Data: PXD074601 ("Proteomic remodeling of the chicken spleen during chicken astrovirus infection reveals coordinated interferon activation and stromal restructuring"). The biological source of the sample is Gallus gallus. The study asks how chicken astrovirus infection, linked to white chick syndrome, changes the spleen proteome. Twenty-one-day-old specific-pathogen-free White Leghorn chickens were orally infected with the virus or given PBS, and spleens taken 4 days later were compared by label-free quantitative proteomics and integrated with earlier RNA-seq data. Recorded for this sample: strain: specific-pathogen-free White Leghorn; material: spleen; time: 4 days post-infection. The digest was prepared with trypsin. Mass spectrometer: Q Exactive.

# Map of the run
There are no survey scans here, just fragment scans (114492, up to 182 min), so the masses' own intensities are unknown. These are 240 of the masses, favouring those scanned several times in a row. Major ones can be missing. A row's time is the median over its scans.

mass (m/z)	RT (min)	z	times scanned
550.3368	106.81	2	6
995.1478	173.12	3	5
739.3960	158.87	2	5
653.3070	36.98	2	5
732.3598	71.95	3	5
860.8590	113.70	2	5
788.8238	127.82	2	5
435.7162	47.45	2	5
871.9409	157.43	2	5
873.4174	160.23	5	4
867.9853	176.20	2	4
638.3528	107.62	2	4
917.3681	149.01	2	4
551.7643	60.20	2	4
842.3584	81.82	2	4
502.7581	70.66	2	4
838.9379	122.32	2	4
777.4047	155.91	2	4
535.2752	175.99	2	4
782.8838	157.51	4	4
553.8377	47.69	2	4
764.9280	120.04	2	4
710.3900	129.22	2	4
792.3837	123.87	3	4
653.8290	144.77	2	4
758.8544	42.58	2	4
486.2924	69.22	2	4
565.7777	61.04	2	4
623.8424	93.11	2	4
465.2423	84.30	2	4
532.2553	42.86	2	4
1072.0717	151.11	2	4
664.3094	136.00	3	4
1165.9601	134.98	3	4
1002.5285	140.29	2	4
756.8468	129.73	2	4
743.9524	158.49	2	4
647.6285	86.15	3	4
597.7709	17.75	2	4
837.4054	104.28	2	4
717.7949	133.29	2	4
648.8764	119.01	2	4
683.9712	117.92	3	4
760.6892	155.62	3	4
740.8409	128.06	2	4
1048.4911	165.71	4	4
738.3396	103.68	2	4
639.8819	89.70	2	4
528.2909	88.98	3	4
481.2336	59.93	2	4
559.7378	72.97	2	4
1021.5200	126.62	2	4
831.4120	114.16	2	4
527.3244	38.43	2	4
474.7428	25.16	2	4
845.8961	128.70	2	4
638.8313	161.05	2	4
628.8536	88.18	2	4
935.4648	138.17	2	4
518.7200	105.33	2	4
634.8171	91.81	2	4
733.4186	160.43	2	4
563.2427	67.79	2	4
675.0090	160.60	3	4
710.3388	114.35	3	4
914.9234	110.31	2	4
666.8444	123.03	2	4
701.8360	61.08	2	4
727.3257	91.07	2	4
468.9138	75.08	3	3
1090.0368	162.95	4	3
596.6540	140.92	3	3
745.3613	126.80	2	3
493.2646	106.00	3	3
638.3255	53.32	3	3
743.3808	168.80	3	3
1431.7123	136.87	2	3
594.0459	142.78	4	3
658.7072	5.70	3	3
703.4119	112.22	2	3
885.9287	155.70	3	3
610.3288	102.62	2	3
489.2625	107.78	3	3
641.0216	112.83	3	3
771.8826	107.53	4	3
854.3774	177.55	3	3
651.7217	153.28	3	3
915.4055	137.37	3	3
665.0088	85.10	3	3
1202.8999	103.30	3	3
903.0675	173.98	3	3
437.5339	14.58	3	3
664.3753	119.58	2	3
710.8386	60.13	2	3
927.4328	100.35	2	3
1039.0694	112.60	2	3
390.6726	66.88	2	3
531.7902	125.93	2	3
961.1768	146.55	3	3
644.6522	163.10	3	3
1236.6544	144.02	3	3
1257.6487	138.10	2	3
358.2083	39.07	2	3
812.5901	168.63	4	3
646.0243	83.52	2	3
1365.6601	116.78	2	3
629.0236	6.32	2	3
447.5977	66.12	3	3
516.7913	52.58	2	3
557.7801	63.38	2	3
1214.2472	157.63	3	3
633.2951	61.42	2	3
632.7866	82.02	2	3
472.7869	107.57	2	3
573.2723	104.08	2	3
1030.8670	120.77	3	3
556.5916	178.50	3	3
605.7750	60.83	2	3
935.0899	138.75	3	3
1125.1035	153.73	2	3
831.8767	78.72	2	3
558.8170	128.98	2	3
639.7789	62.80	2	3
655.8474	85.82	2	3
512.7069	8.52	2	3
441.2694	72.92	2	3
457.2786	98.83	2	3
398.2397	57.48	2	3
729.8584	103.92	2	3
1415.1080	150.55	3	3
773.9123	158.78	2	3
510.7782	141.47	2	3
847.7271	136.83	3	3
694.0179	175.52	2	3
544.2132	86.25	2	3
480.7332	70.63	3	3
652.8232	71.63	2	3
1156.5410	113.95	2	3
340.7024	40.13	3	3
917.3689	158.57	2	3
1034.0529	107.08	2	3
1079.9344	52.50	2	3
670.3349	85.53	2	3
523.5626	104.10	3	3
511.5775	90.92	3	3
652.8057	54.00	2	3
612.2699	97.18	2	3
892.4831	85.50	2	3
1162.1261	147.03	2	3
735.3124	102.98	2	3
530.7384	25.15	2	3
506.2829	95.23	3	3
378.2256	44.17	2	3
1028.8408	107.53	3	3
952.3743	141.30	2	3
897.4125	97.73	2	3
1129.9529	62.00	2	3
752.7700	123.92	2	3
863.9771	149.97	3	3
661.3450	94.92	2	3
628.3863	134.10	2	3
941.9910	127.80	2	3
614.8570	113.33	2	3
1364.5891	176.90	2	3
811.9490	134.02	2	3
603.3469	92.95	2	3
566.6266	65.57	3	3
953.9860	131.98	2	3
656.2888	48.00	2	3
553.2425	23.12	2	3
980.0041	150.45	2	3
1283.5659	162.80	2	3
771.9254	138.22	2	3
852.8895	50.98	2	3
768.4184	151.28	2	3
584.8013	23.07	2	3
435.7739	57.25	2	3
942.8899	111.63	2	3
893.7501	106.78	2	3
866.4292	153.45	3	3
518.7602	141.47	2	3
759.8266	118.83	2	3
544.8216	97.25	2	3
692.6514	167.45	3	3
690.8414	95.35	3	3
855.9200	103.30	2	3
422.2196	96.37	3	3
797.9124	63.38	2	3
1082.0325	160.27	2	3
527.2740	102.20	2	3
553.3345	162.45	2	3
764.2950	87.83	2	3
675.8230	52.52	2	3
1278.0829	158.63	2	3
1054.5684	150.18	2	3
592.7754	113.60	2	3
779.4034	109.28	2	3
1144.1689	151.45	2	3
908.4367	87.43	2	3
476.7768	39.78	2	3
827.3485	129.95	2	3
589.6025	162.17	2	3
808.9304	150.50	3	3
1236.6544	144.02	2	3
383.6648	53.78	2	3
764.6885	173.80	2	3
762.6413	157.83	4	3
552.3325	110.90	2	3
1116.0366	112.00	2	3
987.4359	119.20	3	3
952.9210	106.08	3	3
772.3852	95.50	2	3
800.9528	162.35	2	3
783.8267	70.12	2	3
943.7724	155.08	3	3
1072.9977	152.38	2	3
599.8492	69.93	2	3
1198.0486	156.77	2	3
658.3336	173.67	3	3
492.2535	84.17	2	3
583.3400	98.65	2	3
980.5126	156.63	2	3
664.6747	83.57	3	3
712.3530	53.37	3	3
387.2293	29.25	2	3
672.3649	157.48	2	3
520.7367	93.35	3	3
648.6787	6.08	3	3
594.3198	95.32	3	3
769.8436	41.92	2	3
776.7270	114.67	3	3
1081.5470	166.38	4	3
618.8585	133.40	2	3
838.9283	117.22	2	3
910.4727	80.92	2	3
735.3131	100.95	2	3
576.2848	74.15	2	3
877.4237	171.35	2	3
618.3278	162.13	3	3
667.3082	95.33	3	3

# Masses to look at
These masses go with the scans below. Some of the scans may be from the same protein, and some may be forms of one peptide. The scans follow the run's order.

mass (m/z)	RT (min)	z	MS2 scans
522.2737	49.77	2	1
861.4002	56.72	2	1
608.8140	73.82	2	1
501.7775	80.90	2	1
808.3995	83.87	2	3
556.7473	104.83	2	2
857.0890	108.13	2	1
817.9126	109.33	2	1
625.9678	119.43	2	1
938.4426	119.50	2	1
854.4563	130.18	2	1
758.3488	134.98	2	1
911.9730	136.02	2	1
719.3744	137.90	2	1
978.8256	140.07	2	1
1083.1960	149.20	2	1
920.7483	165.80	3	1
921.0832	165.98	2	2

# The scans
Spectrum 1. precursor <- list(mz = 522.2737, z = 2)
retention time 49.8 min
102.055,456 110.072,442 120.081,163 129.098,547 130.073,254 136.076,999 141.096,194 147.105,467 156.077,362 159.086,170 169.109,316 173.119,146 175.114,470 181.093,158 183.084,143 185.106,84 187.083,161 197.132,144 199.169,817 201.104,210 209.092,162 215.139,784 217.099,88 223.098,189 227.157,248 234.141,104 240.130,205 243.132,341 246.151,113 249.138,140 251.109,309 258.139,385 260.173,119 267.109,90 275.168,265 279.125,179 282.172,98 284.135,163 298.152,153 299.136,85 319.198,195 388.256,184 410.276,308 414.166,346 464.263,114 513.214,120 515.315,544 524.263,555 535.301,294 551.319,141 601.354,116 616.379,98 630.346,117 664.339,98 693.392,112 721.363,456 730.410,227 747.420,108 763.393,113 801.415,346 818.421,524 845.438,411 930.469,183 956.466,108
Candidates:
* LESYYIQK	99%
Ion assignments:
* 102.055 = E immonium
* 136.076 = Y immonium
* 215.139 = a2
* 243.132 = b2
* 275.168 = y2
* 388.256 = y3
* 551.319 = y4
* 801.415 = y6
* 930.469 = y7

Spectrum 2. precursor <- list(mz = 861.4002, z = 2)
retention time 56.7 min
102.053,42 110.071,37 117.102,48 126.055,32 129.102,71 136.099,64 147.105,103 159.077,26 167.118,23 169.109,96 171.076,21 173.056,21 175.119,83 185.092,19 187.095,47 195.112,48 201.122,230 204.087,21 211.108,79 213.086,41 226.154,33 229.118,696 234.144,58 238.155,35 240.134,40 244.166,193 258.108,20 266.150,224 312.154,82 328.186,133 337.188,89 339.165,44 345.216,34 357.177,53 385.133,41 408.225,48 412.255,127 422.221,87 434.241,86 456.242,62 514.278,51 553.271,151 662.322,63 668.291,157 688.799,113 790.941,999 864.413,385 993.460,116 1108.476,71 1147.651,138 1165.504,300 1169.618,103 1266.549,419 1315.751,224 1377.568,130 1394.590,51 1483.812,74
Candidates:
* VEVQTGDEPVDMSTSK	99%
Ion assignments:
* 129.102 = y1-H2O
* 159.077 = TG internal
* 173.056 = GD internal
* 201.122 = a2
* 211.108 = b2-H2O
* 229.118 = b2
* 234.144 = y2
* 312.154 = PVD internal
* 328.186 = b3
* 339.165 = EVQ-H2O internal
* 357.177 = EVQ internal
* 422.221 = y4
* 456.242 = b4
* 553.271 = y5
* 668.291 = y6
* 688.799 = y13-H2O(2+)
* 864.413 = y8
* 993.460 = y9
* 1108.476 = y10
* 1165.504 = y11
* 1266.549 = y12
* 1377.568 = y13-NH3
* 1394.590 = y13

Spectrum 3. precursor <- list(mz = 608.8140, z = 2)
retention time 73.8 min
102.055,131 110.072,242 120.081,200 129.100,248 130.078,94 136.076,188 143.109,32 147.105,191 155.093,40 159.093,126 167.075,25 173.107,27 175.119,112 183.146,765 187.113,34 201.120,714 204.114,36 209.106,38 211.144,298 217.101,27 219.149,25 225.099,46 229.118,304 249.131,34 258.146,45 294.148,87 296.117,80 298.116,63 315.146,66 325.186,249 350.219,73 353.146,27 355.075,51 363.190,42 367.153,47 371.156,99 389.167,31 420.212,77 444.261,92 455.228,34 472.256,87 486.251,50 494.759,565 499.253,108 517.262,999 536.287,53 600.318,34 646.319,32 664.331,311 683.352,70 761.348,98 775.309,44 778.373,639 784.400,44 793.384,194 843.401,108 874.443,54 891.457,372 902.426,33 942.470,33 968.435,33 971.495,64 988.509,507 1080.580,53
Candidates:
* VEPLNFPGSEK	99%
Ion assignments:
* 102.055 = E immonium
* 120.081 = F immonium
* 211.144 = PL internal
* 229.118 = b2
* 258.146 = y2-H2O
* 325.186 = PLN internal
* 363.190 = y3
* 371.156 = PGSE internal
* 420.212 = y4
* 472.256 = PLNF internal
* 494.759 = y9(2+)
* 499.253 = y5-H2O
* 517.262 = y5
* 646.319 = y6-H2O
* 664.331 = y6
* 761.348 = y7-NH3
* 778.373 = y7
* 891.457 = y8
* 988.509 = y9

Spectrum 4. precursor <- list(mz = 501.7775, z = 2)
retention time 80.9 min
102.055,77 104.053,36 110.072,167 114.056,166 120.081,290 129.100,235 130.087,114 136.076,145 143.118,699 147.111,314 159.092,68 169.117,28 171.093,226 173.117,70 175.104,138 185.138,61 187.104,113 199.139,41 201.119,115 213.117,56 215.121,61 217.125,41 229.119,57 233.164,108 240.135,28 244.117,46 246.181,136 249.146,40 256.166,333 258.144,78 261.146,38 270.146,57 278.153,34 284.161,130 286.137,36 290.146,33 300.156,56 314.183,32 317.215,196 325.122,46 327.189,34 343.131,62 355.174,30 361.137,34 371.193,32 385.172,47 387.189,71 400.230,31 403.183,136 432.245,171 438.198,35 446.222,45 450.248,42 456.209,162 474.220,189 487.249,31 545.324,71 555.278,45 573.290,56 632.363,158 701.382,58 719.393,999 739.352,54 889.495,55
Candidates:
* [Acetyl]-AGISSIDAVK	99%
Ion assignments:
* 114.056 = b1
* 130.087 = y1-NH3
* 147.111 = y1
* 229.119 = ID internal
* 240.135 = GIS-H2O internal
* 246.181 = y2
* 256.166 = a3
* 258.144 = GIS internal
* 284.161 = b3
* 300.156 = IDA internal
* 317.215 = y3
* 371.193 = b4
* 387.189 = SIDA internal
* 403.183 = SSID internal
* 432.245 = y4
* 545.324 = y5
* 632.363 = y6
* 701.382 = y7-H2O
* 719.393 = y7
* 739.352 = b8-H2O
* 889.495 = y9

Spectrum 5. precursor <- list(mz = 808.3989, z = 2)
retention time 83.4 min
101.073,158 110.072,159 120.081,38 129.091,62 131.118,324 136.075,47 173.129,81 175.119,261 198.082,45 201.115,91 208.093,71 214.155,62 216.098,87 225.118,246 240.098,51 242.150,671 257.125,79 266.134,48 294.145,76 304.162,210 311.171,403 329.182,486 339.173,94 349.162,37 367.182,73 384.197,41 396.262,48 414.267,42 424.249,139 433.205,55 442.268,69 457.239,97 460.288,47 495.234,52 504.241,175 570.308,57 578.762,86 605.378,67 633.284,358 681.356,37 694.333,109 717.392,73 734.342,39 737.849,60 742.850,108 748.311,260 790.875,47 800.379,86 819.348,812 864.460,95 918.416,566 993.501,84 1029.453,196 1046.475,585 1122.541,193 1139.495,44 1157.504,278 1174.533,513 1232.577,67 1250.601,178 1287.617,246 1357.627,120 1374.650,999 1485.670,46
Candidates:
* IQSLQQVADEAEER	99%
Ion assignments:
* 175.119 = y1
* 214.155 = a2
* 216.098 = QS internal
* 242.150 = b2
* 257.125 = QQ internal
* 304.162 = y2
* 311.171 = b3-H2O
* 329.182 = b3
* 433.205 = y3
* 442.268 = b4
* 457.239 = QSLQ internal
* 504.241 = y4
* 578.762 = y10-H2O(2+)
* 633.284 = y5
* 681.356 = b6-NH3
* 742.850 = y13-H2O(2+)
* 748.311 = y6
* 819.348 = y7
* 918.416 = y8
* 1029.453 = y9-NH3
* 1046.475 = y9
* 1157.504 = y10-NH3
* 1174.533 = y10
* 1287.617 = y11
* 1357.627 = y12-NH3
* 1374.650 = y12
* 1485.670 = y13-NH3

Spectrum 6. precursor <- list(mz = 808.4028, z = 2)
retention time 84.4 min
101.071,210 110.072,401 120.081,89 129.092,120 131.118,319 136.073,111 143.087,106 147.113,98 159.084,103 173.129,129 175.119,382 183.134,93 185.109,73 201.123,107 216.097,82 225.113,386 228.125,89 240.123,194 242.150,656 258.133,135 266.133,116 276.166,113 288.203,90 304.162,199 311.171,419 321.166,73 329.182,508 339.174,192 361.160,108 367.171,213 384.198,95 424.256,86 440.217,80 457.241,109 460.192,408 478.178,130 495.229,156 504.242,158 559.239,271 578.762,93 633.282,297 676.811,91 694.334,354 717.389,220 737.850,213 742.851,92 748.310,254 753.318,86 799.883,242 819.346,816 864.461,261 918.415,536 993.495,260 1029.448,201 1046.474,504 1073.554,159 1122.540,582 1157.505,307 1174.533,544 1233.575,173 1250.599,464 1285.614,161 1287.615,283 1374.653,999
Same precursor as scan 5. Recurring here: scan 5's y5, y6, y7, y8, y9, y10, y11 and y12.
Candidates:
* IQSLQQVADEAEER	99%
Ion assignments:
* 101.071 = Q immonium
* 173.129 = SL-CO internal
* 175.119 = y1
* 201.123 = SL internal
* 216.097 = QS internal
* 242.150 = b2
* 304.162 = y2
* 311.171 = b3-H2O
* 329.182 = b3
* 424.256 = b4-H2O
* 457.241 = QSLQ internal
* 504.242 = y4
* 578.762 = y10-H2O(2+)
* 633.282 = y5
* 742.851 = y13-H2O(2+)
* 748.310 = y6
* 799.883 = parent-NH3(2+)
* 819.346 = y7
* 918.415 = y8
* 1029.448 = y9-NH3
* 1046.474 = y9
* 1157.505 = y10-NH3
* 1174.533 = y10
* 1287.615 = y11
* 1374.653 = y12

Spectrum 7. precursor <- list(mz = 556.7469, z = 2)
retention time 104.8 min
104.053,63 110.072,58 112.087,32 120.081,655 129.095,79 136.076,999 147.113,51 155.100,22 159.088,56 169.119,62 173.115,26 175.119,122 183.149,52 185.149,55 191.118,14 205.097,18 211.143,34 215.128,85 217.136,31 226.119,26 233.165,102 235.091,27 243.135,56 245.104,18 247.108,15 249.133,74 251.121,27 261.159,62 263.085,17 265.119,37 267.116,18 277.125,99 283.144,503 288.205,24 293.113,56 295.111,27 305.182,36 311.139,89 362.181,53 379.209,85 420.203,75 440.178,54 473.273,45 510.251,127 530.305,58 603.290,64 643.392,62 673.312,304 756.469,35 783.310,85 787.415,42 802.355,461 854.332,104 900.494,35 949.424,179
Candidates:
* YFEYMFGR	99%
Ion assignments:
* 104.053 = M immonium
* 112.087 = R-NH3 immonium
* 120.081 = F immonium
* 136.076 = Y immonium
* 175.119 = y1
* 205.097 = FG internal
* 265.119 = EY-CO internal
* 267.116 = YM-CO internal
* 283.144 = a2
* 293.113 = EY internal
* 295.111 = YM internal
* 311.139 = b2
* 362.181 = y3-NH3
* 379.209 = y3
* 440.178 = b3
* 510.251 = y4
* 673.312 = y5
* 802.355 = y6
* 949.424 = y7

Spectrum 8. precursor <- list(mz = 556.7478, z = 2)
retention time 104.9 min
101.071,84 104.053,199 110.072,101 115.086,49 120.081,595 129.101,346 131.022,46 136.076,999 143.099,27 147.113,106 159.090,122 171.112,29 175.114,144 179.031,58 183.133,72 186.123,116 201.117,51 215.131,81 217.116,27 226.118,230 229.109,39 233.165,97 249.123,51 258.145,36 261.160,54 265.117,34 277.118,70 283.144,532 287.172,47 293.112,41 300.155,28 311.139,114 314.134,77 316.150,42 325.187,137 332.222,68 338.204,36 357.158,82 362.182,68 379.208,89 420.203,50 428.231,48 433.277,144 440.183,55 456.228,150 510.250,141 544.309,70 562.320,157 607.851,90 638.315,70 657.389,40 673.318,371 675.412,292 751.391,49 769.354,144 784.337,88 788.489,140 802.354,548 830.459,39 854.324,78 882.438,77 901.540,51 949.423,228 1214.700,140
The same precursor as scan 7 and at about the same time. Shared peaks include that scan's b2, b3, y3, y4, y5, y6 and y7.
Candidates:
* YFEYMFGR	99%
Ion assignments:
* 104.053 = M immonium
* 120.081 = F immonium
* 136.076 = Y immonium
* 249.123 = FE-CO internal
* 265.117 = EY-CO internal
* 277.118 = FE internal
* 283.144 = a2
* 293.112 = EY internal
* 311.139 = b2
* 362.182 = y3-NH3
* 379.208 = y3
* 440.183 = b3
* 510.250 = y4
* 673.318 = y5
* 784.337 = y6-H2O
* 802.354 = y6
* 949.423 = y7
Looks chimeric with: MPQVPTDLLLETGKK (3+, m/z 557.31): y1 147.113, b3 357.158, y4 433.277, b4 456.228, y5 562.320, b7 769.354, y7 788.489, b8 882.438, y11 1214.700

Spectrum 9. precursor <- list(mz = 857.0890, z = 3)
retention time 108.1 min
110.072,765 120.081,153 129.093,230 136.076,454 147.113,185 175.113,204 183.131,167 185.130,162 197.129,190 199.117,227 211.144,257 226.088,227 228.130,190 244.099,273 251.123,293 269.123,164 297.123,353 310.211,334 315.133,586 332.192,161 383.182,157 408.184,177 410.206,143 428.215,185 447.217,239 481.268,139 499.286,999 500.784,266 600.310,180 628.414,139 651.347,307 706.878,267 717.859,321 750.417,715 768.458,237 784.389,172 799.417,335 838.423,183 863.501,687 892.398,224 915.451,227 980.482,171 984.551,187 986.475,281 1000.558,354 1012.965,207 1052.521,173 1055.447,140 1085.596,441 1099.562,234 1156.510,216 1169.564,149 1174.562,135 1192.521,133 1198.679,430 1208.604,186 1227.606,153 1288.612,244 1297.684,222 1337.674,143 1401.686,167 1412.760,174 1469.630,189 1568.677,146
Candidates:
* GAYSYNHVYTPTDVHLVIEYAR selected as M+1	90%
Ion assignments:
* 110.072 = H immonium
* 136.076 = Y immonium
* 500.784 = y8(2+)
* 651.347 = y5
* 706.878 = y12(2+)
* 750.417 = y6
* 863.501 = y7
* 892.398 = b8
* 1000.558 = y8
* 1055.447 = b9
* 1156.510 = b10
* 1297.684 = y11-H2O
* 1412.760 = y12
* 1469.630 = b13

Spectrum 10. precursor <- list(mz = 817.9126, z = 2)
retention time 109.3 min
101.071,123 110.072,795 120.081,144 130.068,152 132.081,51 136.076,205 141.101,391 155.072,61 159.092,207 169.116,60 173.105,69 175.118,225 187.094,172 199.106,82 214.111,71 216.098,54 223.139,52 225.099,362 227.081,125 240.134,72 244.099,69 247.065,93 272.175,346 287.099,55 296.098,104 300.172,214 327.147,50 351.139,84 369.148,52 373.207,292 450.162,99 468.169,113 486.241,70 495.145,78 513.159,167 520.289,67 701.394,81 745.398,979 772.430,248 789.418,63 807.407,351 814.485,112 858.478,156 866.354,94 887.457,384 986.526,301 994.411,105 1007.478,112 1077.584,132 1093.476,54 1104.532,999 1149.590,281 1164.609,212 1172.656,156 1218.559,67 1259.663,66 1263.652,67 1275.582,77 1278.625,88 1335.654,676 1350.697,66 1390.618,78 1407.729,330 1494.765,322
Candidates:
* LWGEYVDATNLTPR	99%
Ion assignments:
* 136.076 = Y immonium
* 159.092 = W immonium
* 175.118 = y1
* 272.175 = y2
* 300.172 = b2
* 701.394 = y6
* 772.430 = y7
* 887.457 = y8
* 986.526 = y9
* 1149.590 = y10
* 1278.625 = y11
* 1335.654 = y12

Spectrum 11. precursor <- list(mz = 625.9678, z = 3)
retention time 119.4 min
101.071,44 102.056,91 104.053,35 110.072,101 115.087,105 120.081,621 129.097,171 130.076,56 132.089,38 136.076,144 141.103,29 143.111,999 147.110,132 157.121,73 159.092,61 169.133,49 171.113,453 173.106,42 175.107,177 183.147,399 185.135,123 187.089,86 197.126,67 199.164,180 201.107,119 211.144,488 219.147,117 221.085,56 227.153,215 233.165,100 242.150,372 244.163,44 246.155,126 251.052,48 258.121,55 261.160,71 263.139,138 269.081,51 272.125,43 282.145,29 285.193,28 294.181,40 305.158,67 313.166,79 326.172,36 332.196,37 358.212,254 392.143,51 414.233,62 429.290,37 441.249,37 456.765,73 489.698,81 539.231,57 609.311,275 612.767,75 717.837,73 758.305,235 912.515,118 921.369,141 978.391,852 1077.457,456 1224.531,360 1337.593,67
Candidates:
* GIAAEPLFVGYC[Methylthio]PHEAR	99%
Ion assignments:
* 102.056 = E immonium
* 110.072 = H immonium
* 120.081 = F immonium
* 136.076 = Y immonium
* 171.113 = b2
* 183.147 = PL-CO internal
* 211.144 = PL internal
* 233.165 = LF-CO internal
* 242.150 = b3
* 246.155 = y2
* 261.160 = LF internal
* 272.125 = AAE internal
* 305.158 = y5(2+)
* 358.212 = PLF internal
* 489.698 = y8(2+)
* 539.231 = y9(2+)
* 609.311 = y5
* 612.767 = y10(2+)
* 717.837 = y12(2+)
* 758.305 = y6
* 921.369 = y7
* 978.391 = y8
* 1077.457 = y9
* 1224.531 = y10

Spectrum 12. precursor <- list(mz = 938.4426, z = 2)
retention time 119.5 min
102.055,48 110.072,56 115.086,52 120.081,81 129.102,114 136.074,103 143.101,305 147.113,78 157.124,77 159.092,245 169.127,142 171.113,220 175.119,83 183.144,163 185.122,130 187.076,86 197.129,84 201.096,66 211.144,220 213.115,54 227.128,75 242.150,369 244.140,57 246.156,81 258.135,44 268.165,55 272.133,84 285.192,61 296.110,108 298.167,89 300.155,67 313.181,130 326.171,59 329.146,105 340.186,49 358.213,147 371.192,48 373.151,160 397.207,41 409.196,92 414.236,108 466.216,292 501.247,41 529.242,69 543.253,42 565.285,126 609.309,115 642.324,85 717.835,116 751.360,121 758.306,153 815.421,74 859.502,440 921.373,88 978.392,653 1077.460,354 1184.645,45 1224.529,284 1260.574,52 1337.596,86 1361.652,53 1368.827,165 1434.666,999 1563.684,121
Same neutral mass as scan 11, at another charge and at about the same time. Recurring here: that scan's y2, y5, y6, y7, y8, y9, y10 and y12(2+).
Candidates:
* GIAAEPLFVGYC[Methylthio]PHEAR	90%
Ion assignments:
* 102.055 = E immonium
* 110.072 = H immonium
* 120.081 = F immonium
* 136.074 = Y immonium
* 171.113 = b2
* 175.119 = y1
* 211.144 = PL internal
* 242.150 = b3
* 246.156 = y2
* 340.186 = EPL internal
* 358.213 = PLF internal
* 609.309 = y5
* 717.835 = y12(2+)
* 751.360 = b14(2+)
* 758.306 = y6
* 921.373 = y7
* 978.392 = y8
* 1077.460 = y9
* 1224.529 = y10
* 1434.666 = y12

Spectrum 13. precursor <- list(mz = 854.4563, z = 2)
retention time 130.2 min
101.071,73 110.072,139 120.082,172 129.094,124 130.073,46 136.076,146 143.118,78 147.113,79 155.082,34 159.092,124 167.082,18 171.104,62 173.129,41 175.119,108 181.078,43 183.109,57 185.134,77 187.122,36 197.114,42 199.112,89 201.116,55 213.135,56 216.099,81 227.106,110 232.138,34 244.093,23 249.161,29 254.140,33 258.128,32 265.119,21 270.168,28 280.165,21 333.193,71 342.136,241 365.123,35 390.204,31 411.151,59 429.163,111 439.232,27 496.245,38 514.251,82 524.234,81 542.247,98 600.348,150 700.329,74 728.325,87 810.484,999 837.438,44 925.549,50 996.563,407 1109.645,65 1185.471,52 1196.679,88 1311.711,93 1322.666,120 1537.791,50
Candidates:
* AVPEDSLWPLPQSIR	99%
Ion assignments:
* 101.071 = Q immonium
* 143.118 = a2
* 159.092 = W immonium
* 175.119 = y1
* 216.099 = QS internal
* 429.163 = PEDS internal
* 542.247 = PEDSL internal
* 600.348 = y5
* 728.325 = PEDSLW internal
* 810.484 = y7
* 996.563 = y8
* 1109.645 = y9
* 1196.679 = y10
* 1311.711 = y11
* 1537.791 = y13

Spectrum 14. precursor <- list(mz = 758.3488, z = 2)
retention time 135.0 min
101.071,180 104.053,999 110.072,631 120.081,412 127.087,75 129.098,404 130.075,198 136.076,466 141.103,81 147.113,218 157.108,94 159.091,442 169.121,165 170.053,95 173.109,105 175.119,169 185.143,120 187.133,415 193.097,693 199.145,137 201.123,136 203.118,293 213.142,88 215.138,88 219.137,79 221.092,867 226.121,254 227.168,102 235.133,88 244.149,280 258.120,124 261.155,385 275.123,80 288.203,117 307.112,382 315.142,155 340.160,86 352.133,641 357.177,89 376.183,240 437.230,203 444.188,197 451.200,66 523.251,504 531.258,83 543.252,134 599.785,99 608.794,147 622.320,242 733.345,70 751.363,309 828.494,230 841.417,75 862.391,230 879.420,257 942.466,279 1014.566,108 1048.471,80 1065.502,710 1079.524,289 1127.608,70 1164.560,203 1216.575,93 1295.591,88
Candidates:
* GYMVWQEVFDNK	99%
Ion assignments:
* 101.071 = Q immonium
* 104.053 = M immonium
* 120.081 = F immonium
* 136.076 = Y immonium
* 147.113 = y1
* 159.091 = W immonium
* 193.097 = a2
* 221.092 = b2
* 261.155 = y2
* 315.142 = WQ internal
* 352.133 = b3
* 357.177 = QEV internal
* 376.183 = y3
* 444.188 = WQE internal
* 451.200 = b4
* 523.251 = y4
* 543.252 = VWQE internal
* 622.320 = y5
* 733.345 = y6-H2O
* 751.363 = y6
* 862.391 = y7-NH3
* 879.420 = y7
* 1048.471 = y8-NH3
* 1065.502 = y8
* 1164.560 = y9

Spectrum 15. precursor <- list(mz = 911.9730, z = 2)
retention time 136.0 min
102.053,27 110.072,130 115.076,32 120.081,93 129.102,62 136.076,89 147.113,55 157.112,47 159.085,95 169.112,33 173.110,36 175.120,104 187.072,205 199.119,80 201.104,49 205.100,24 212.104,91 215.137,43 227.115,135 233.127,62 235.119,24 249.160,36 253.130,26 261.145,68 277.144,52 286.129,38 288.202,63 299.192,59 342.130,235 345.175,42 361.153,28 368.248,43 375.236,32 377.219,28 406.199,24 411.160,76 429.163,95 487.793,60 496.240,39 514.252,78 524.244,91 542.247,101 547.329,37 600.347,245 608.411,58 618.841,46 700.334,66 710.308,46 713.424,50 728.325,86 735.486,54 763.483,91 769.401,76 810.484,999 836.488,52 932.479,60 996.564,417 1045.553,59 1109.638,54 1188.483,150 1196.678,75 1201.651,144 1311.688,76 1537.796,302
Compared with scan 13, the neutral mass is about 115.03 Da heavier. The peaks in common include scan 13's y1, y5, y7, y8, y9, y10, y11 and y13.
Candidates:
* DAVPEDSLWPLPQSIR	99%
Ion assignments:
* 175.120 = y1
* 187.072 = b2
* 288.202 = y2
* 342.130 = PED internal
* 375.236 = y3
* 429.163 = PEDS internal
* 542.247 = PEDSL internal
* 600.347 = y5
* 713.424 = y6
* 728.325 = PEDSLW internal
* 769.401 = y13(2+)
* 810.484 = y7
* 996.564 = y8
* 1109.638 = y9
* 1196.678 = y10
* 1311.688 = y11
* 1537.796 = y13

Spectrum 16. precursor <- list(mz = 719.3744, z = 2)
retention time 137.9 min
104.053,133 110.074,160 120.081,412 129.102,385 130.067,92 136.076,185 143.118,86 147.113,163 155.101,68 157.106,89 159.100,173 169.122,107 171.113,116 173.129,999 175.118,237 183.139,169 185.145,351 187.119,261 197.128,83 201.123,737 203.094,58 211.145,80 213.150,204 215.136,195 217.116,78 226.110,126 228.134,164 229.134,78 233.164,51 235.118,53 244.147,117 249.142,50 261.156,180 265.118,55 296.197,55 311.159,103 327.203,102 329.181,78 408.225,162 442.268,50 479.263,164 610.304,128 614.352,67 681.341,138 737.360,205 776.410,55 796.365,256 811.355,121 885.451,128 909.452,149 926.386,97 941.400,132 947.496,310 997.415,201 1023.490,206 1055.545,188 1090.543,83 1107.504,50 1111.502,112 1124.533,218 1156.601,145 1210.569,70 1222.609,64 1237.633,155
Candidates:
* SILTNLDAMAFNK	99%
Ion assignments:
* 104.053 = M immonium
* 120.081 = F immonium
* 129.102 = y1-H2O
* 147.113 = y1
* 173.129 = a2
* 201.123 = b2
* 228.134 = NL internal
* 261.156 = y2
* 296.197 = b3-H2O
* 329.181 = LTN internal
* 408.225 = y3
* 442.268 = ILTN internal
* 479.263 = y4
* 610.304 = y5
* 681.341 = y6
* 796.365 = y7
* 909.452 = y8
* 1023.490 = y9
* 1107.504 = y10-NH3
* 1124.533 = y10
* 1237.633 = y11

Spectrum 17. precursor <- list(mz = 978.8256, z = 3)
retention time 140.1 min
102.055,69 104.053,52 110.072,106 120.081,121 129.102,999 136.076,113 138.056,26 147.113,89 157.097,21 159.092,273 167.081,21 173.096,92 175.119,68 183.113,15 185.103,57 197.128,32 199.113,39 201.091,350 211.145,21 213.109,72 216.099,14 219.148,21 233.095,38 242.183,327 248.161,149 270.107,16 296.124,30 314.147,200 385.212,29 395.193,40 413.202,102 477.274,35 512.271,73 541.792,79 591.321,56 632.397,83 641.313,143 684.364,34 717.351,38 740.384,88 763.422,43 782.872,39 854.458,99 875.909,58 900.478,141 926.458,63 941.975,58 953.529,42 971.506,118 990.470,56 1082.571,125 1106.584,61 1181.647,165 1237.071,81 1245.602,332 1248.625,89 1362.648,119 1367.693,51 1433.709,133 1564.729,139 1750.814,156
Candidates:
* AELKPDTVVEVWMANNYAHELSSVTK selected as M+3	99%
Ion assignments:
* 102.055 = E immonium
* 104.053 = M immonium
* 110.072 = H immonium
* 129.102 = y1-H2O
* 136.076 = Y immonium
* 147.113 = y1
* 159.092 = W immonium
* 201.091 = b2
* 248.161 = y2
* 413.202 = PDTV internal
* 477.274 = b9(2+)
* 512.271 = PDTVV internal
* 541.792 = b10(2+)
* 591.321 = b11(2+)
* 641.313 = PDTVVE internal
* 684.364 = b12(2+)
* 717.351 = y13(2+)
* 763.422 = y7
* 782.872 = y14(2+)
* 854.458 = b8
* 875.909 = y15(2+)
* 900.478 = y8
* 953.529 = b9
* 971.506 = y9
* 1082.571 = b10
* 1181.647 = b11
* 1237.071 = y22-NH3(2+)
* 1245.602 = y22(2+)
* 1248.625 = y11
* 1362.648 = y12
* 1433.709 = y13
* 1564.729 = y14
* 1750.814 = y15

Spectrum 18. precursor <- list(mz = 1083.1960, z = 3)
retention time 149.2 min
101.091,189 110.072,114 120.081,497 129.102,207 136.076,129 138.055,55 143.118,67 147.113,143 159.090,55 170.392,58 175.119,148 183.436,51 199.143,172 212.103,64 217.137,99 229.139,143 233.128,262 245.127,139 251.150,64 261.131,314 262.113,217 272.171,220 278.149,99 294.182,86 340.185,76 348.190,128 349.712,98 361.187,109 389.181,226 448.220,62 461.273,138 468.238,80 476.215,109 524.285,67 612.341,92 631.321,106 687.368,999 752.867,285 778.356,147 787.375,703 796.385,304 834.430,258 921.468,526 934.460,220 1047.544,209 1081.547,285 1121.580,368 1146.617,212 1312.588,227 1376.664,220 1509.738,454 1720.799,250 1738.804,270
Candidates:
* FNVLHWHIVDDQSFPYQSISFPELSNK	99%
Ion assignments:
* 110.072 = H immonium
* 120.081 = F immonium
* 129.102 = y1-H2O
* 136.076 = Y immonium
* 147.113 = y1
* 159.090 = W immonium
* 245.127 = FP internal
* 251.150 = LH internal
* 262.113 = b2
* 340.185 = PEL internal
* 348.190 = y3
* 361.187 = b3
* 389.181 = PYQ internal
* 461.273 = y4
* 476.215 = PYQS internal
* 524.285 = b8(2+)
* 631.321 = b10(2+)
* 687.368 = y6
* 752.867 = b12(2+)
* 787.375 = b13-H2O(2+)
* 796.385 = b13(2+)
* 834.430 = y7
* 921.468 = y8
* 934.460 = b7
* 1047.544 = b8
* 1121.580 = y10
* 1146.617 = b9
* 1376.664 = b11
* 1509.738 = y13
* 1720.799 = b14-H2O
* 1738.804 = b14

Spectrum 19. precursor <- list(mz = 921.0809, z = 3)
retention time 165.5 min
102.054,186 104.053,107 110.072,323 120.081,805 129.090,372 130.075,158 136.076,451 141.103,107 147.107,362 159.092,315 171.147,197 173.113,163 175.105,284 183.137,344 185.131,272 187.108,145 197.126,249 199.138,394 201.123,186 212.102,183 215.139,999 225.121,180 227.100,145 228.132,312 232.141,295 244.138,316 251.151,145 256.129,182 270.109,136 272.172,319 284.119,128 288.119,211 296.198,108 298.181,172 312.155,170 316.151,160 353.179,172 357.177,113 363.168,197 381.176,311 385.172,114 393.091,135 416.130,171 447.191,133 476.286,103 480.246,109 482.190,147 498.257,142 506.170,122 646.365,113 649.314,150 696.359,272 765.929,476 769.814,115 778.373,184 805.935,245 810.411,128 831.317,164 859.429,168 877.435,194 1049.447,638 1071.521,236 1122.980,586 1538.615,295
Candidates:
* EISSVFPDAYIHLGGDEVSFDC[Methylthio]WK selected as M+1	60%
* anything else	40%
Ion assignments:
* 102.054 = a1
* 110.072 = H immonium
* 120.081 = F immonium
* 136.076 = Y immonium
* 159.092 = W immonium
* 215.139 = a2
* 225.121 = b2-H2O
* 228.132 = LGG internal
* 312.155 = b3-H2O
* 482.190 = y3
* 498.257 = b5-H2O
* 769.814 = y13(2+)
* 831.317 = y6
* 1049.447 = y18(2+)
* 1122.980 = y19(2+)
* 1538.615 = y13

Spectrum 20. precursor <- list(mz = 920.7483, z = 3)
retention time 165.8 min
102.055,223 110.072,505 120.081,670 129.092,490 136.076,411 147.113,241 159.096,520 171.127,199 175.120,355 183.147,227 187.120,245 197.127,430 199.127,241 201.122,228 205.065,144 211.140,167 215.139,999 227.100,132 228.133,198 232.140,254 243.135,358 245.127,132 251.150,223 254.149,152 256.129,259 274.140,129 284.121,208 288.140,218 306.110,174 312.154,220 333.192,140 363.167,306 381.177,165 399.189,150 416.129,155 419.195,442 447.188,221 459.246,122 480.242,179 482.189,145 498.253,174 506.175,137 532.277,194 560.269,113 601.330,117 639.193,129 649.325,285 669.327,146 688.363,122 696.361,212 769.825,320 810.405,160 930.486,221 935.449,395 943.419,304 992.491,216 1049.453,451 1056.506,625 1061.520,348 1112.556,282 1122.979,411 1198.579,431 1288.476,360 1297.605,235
Candidates:
* EISSVFPDAYIHLGGDEVSFDC[Methylthio]WK	90%
Ion assignments:
* 102.055 = a1
* 110.072 = H immonium
* 120.081 = F immonium
* 136.076 = Y immonium
* 147.113 = y1
* 215.139 = a2
* 228.133 = LGG internal
* 243.135 = b2
* 256.129 = SSV-H2O internal
* 274.140 = SSV internal
* 312.154 = b3-H2O
* 333.192 = y2
* 399.189 = b4-H2O
* 447.188 = PDAY internal
* 482.189 = y3
* 498.253 = b5-H2O
* 560.269 = PDAYI internal
* 769.825 = y13(2+)
* 943.419 = y16(2+)
* 1049.453 = y18(2+)
* 1122.979 = y19(2+)
* 1288.476 = y11

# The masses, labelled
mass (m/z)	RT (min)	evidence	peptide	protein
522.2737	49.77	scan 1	LESYYIQK	HEXB
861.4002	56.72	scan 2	VEVQTGDEPVDMSTSK	GATAD2A
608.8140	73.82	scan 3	VEPLNFPGSEK	HEXB
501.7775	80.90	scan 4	[Acetyl]-AGISSIDAVK	BRT-2
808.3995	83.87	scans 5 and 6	IQSLQQVADEAEER	BRT-2
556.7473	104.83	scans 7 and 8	YFEYMFGR	HEXB
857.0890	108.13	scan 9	GAYSYNHVYTPTDVHLVIEYAR selected as M+1	HEXB
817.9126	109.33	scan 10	LWGEYVDATNLTPR	HEXB
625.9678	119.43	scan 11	GIAAEPLFVGYC[Methylthio]PHEAR	HEXB
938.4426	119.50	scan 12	GIAAEPLFVGYC[Methylthio]PHEAR	HEXB
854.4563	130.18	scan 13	AVPEDSLWPLPQSIR	HEXB
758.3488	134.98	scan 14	GYMVWQEVFDNK	HEXB
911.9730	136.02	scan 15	DAVPEDSLWPLPQSIR	HEXB
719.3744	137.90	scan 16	SILTNLDAMAFNK	HEXB
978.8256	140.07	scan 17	AELKPDTVVEVWMANNYAHELSSVTK selected as M+3	HEXB
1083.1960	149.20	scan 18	FNVLHWHIVDDQSFPYQSISFPELSNK	HEXB
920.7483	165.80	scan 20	EISSVFPDAYIHLGGDEVSFDC[Methylthio]WK	HEXB
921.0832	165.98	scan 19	EISSVFPDAYIHLGGDEVSFDC[Methylthio]WK selected as M+1 (uncertain)	HEXB, if the peptide is right

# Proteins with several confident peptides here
- Scans 1, 3, 7, 8, 9, 10, 11, 12, 13, 14, 15, 16, 17, 18 and 20: 13 peptides of Beta-hexosaminidase (HEXB, F1NTQ2). These scans cover residues 47-62, 99-106, 218-279, 339-362, 383-390, 401-438, 466-476, 488-501 and 540-556 of its 558 residues. Scan 19 may belong here too.
- Scans 4, 5 and 6: 2 peptides of Beta-tropomyosin (BRT-2, Q05705). These scans cover residues 2-11 and 14-27 of its 248 residues.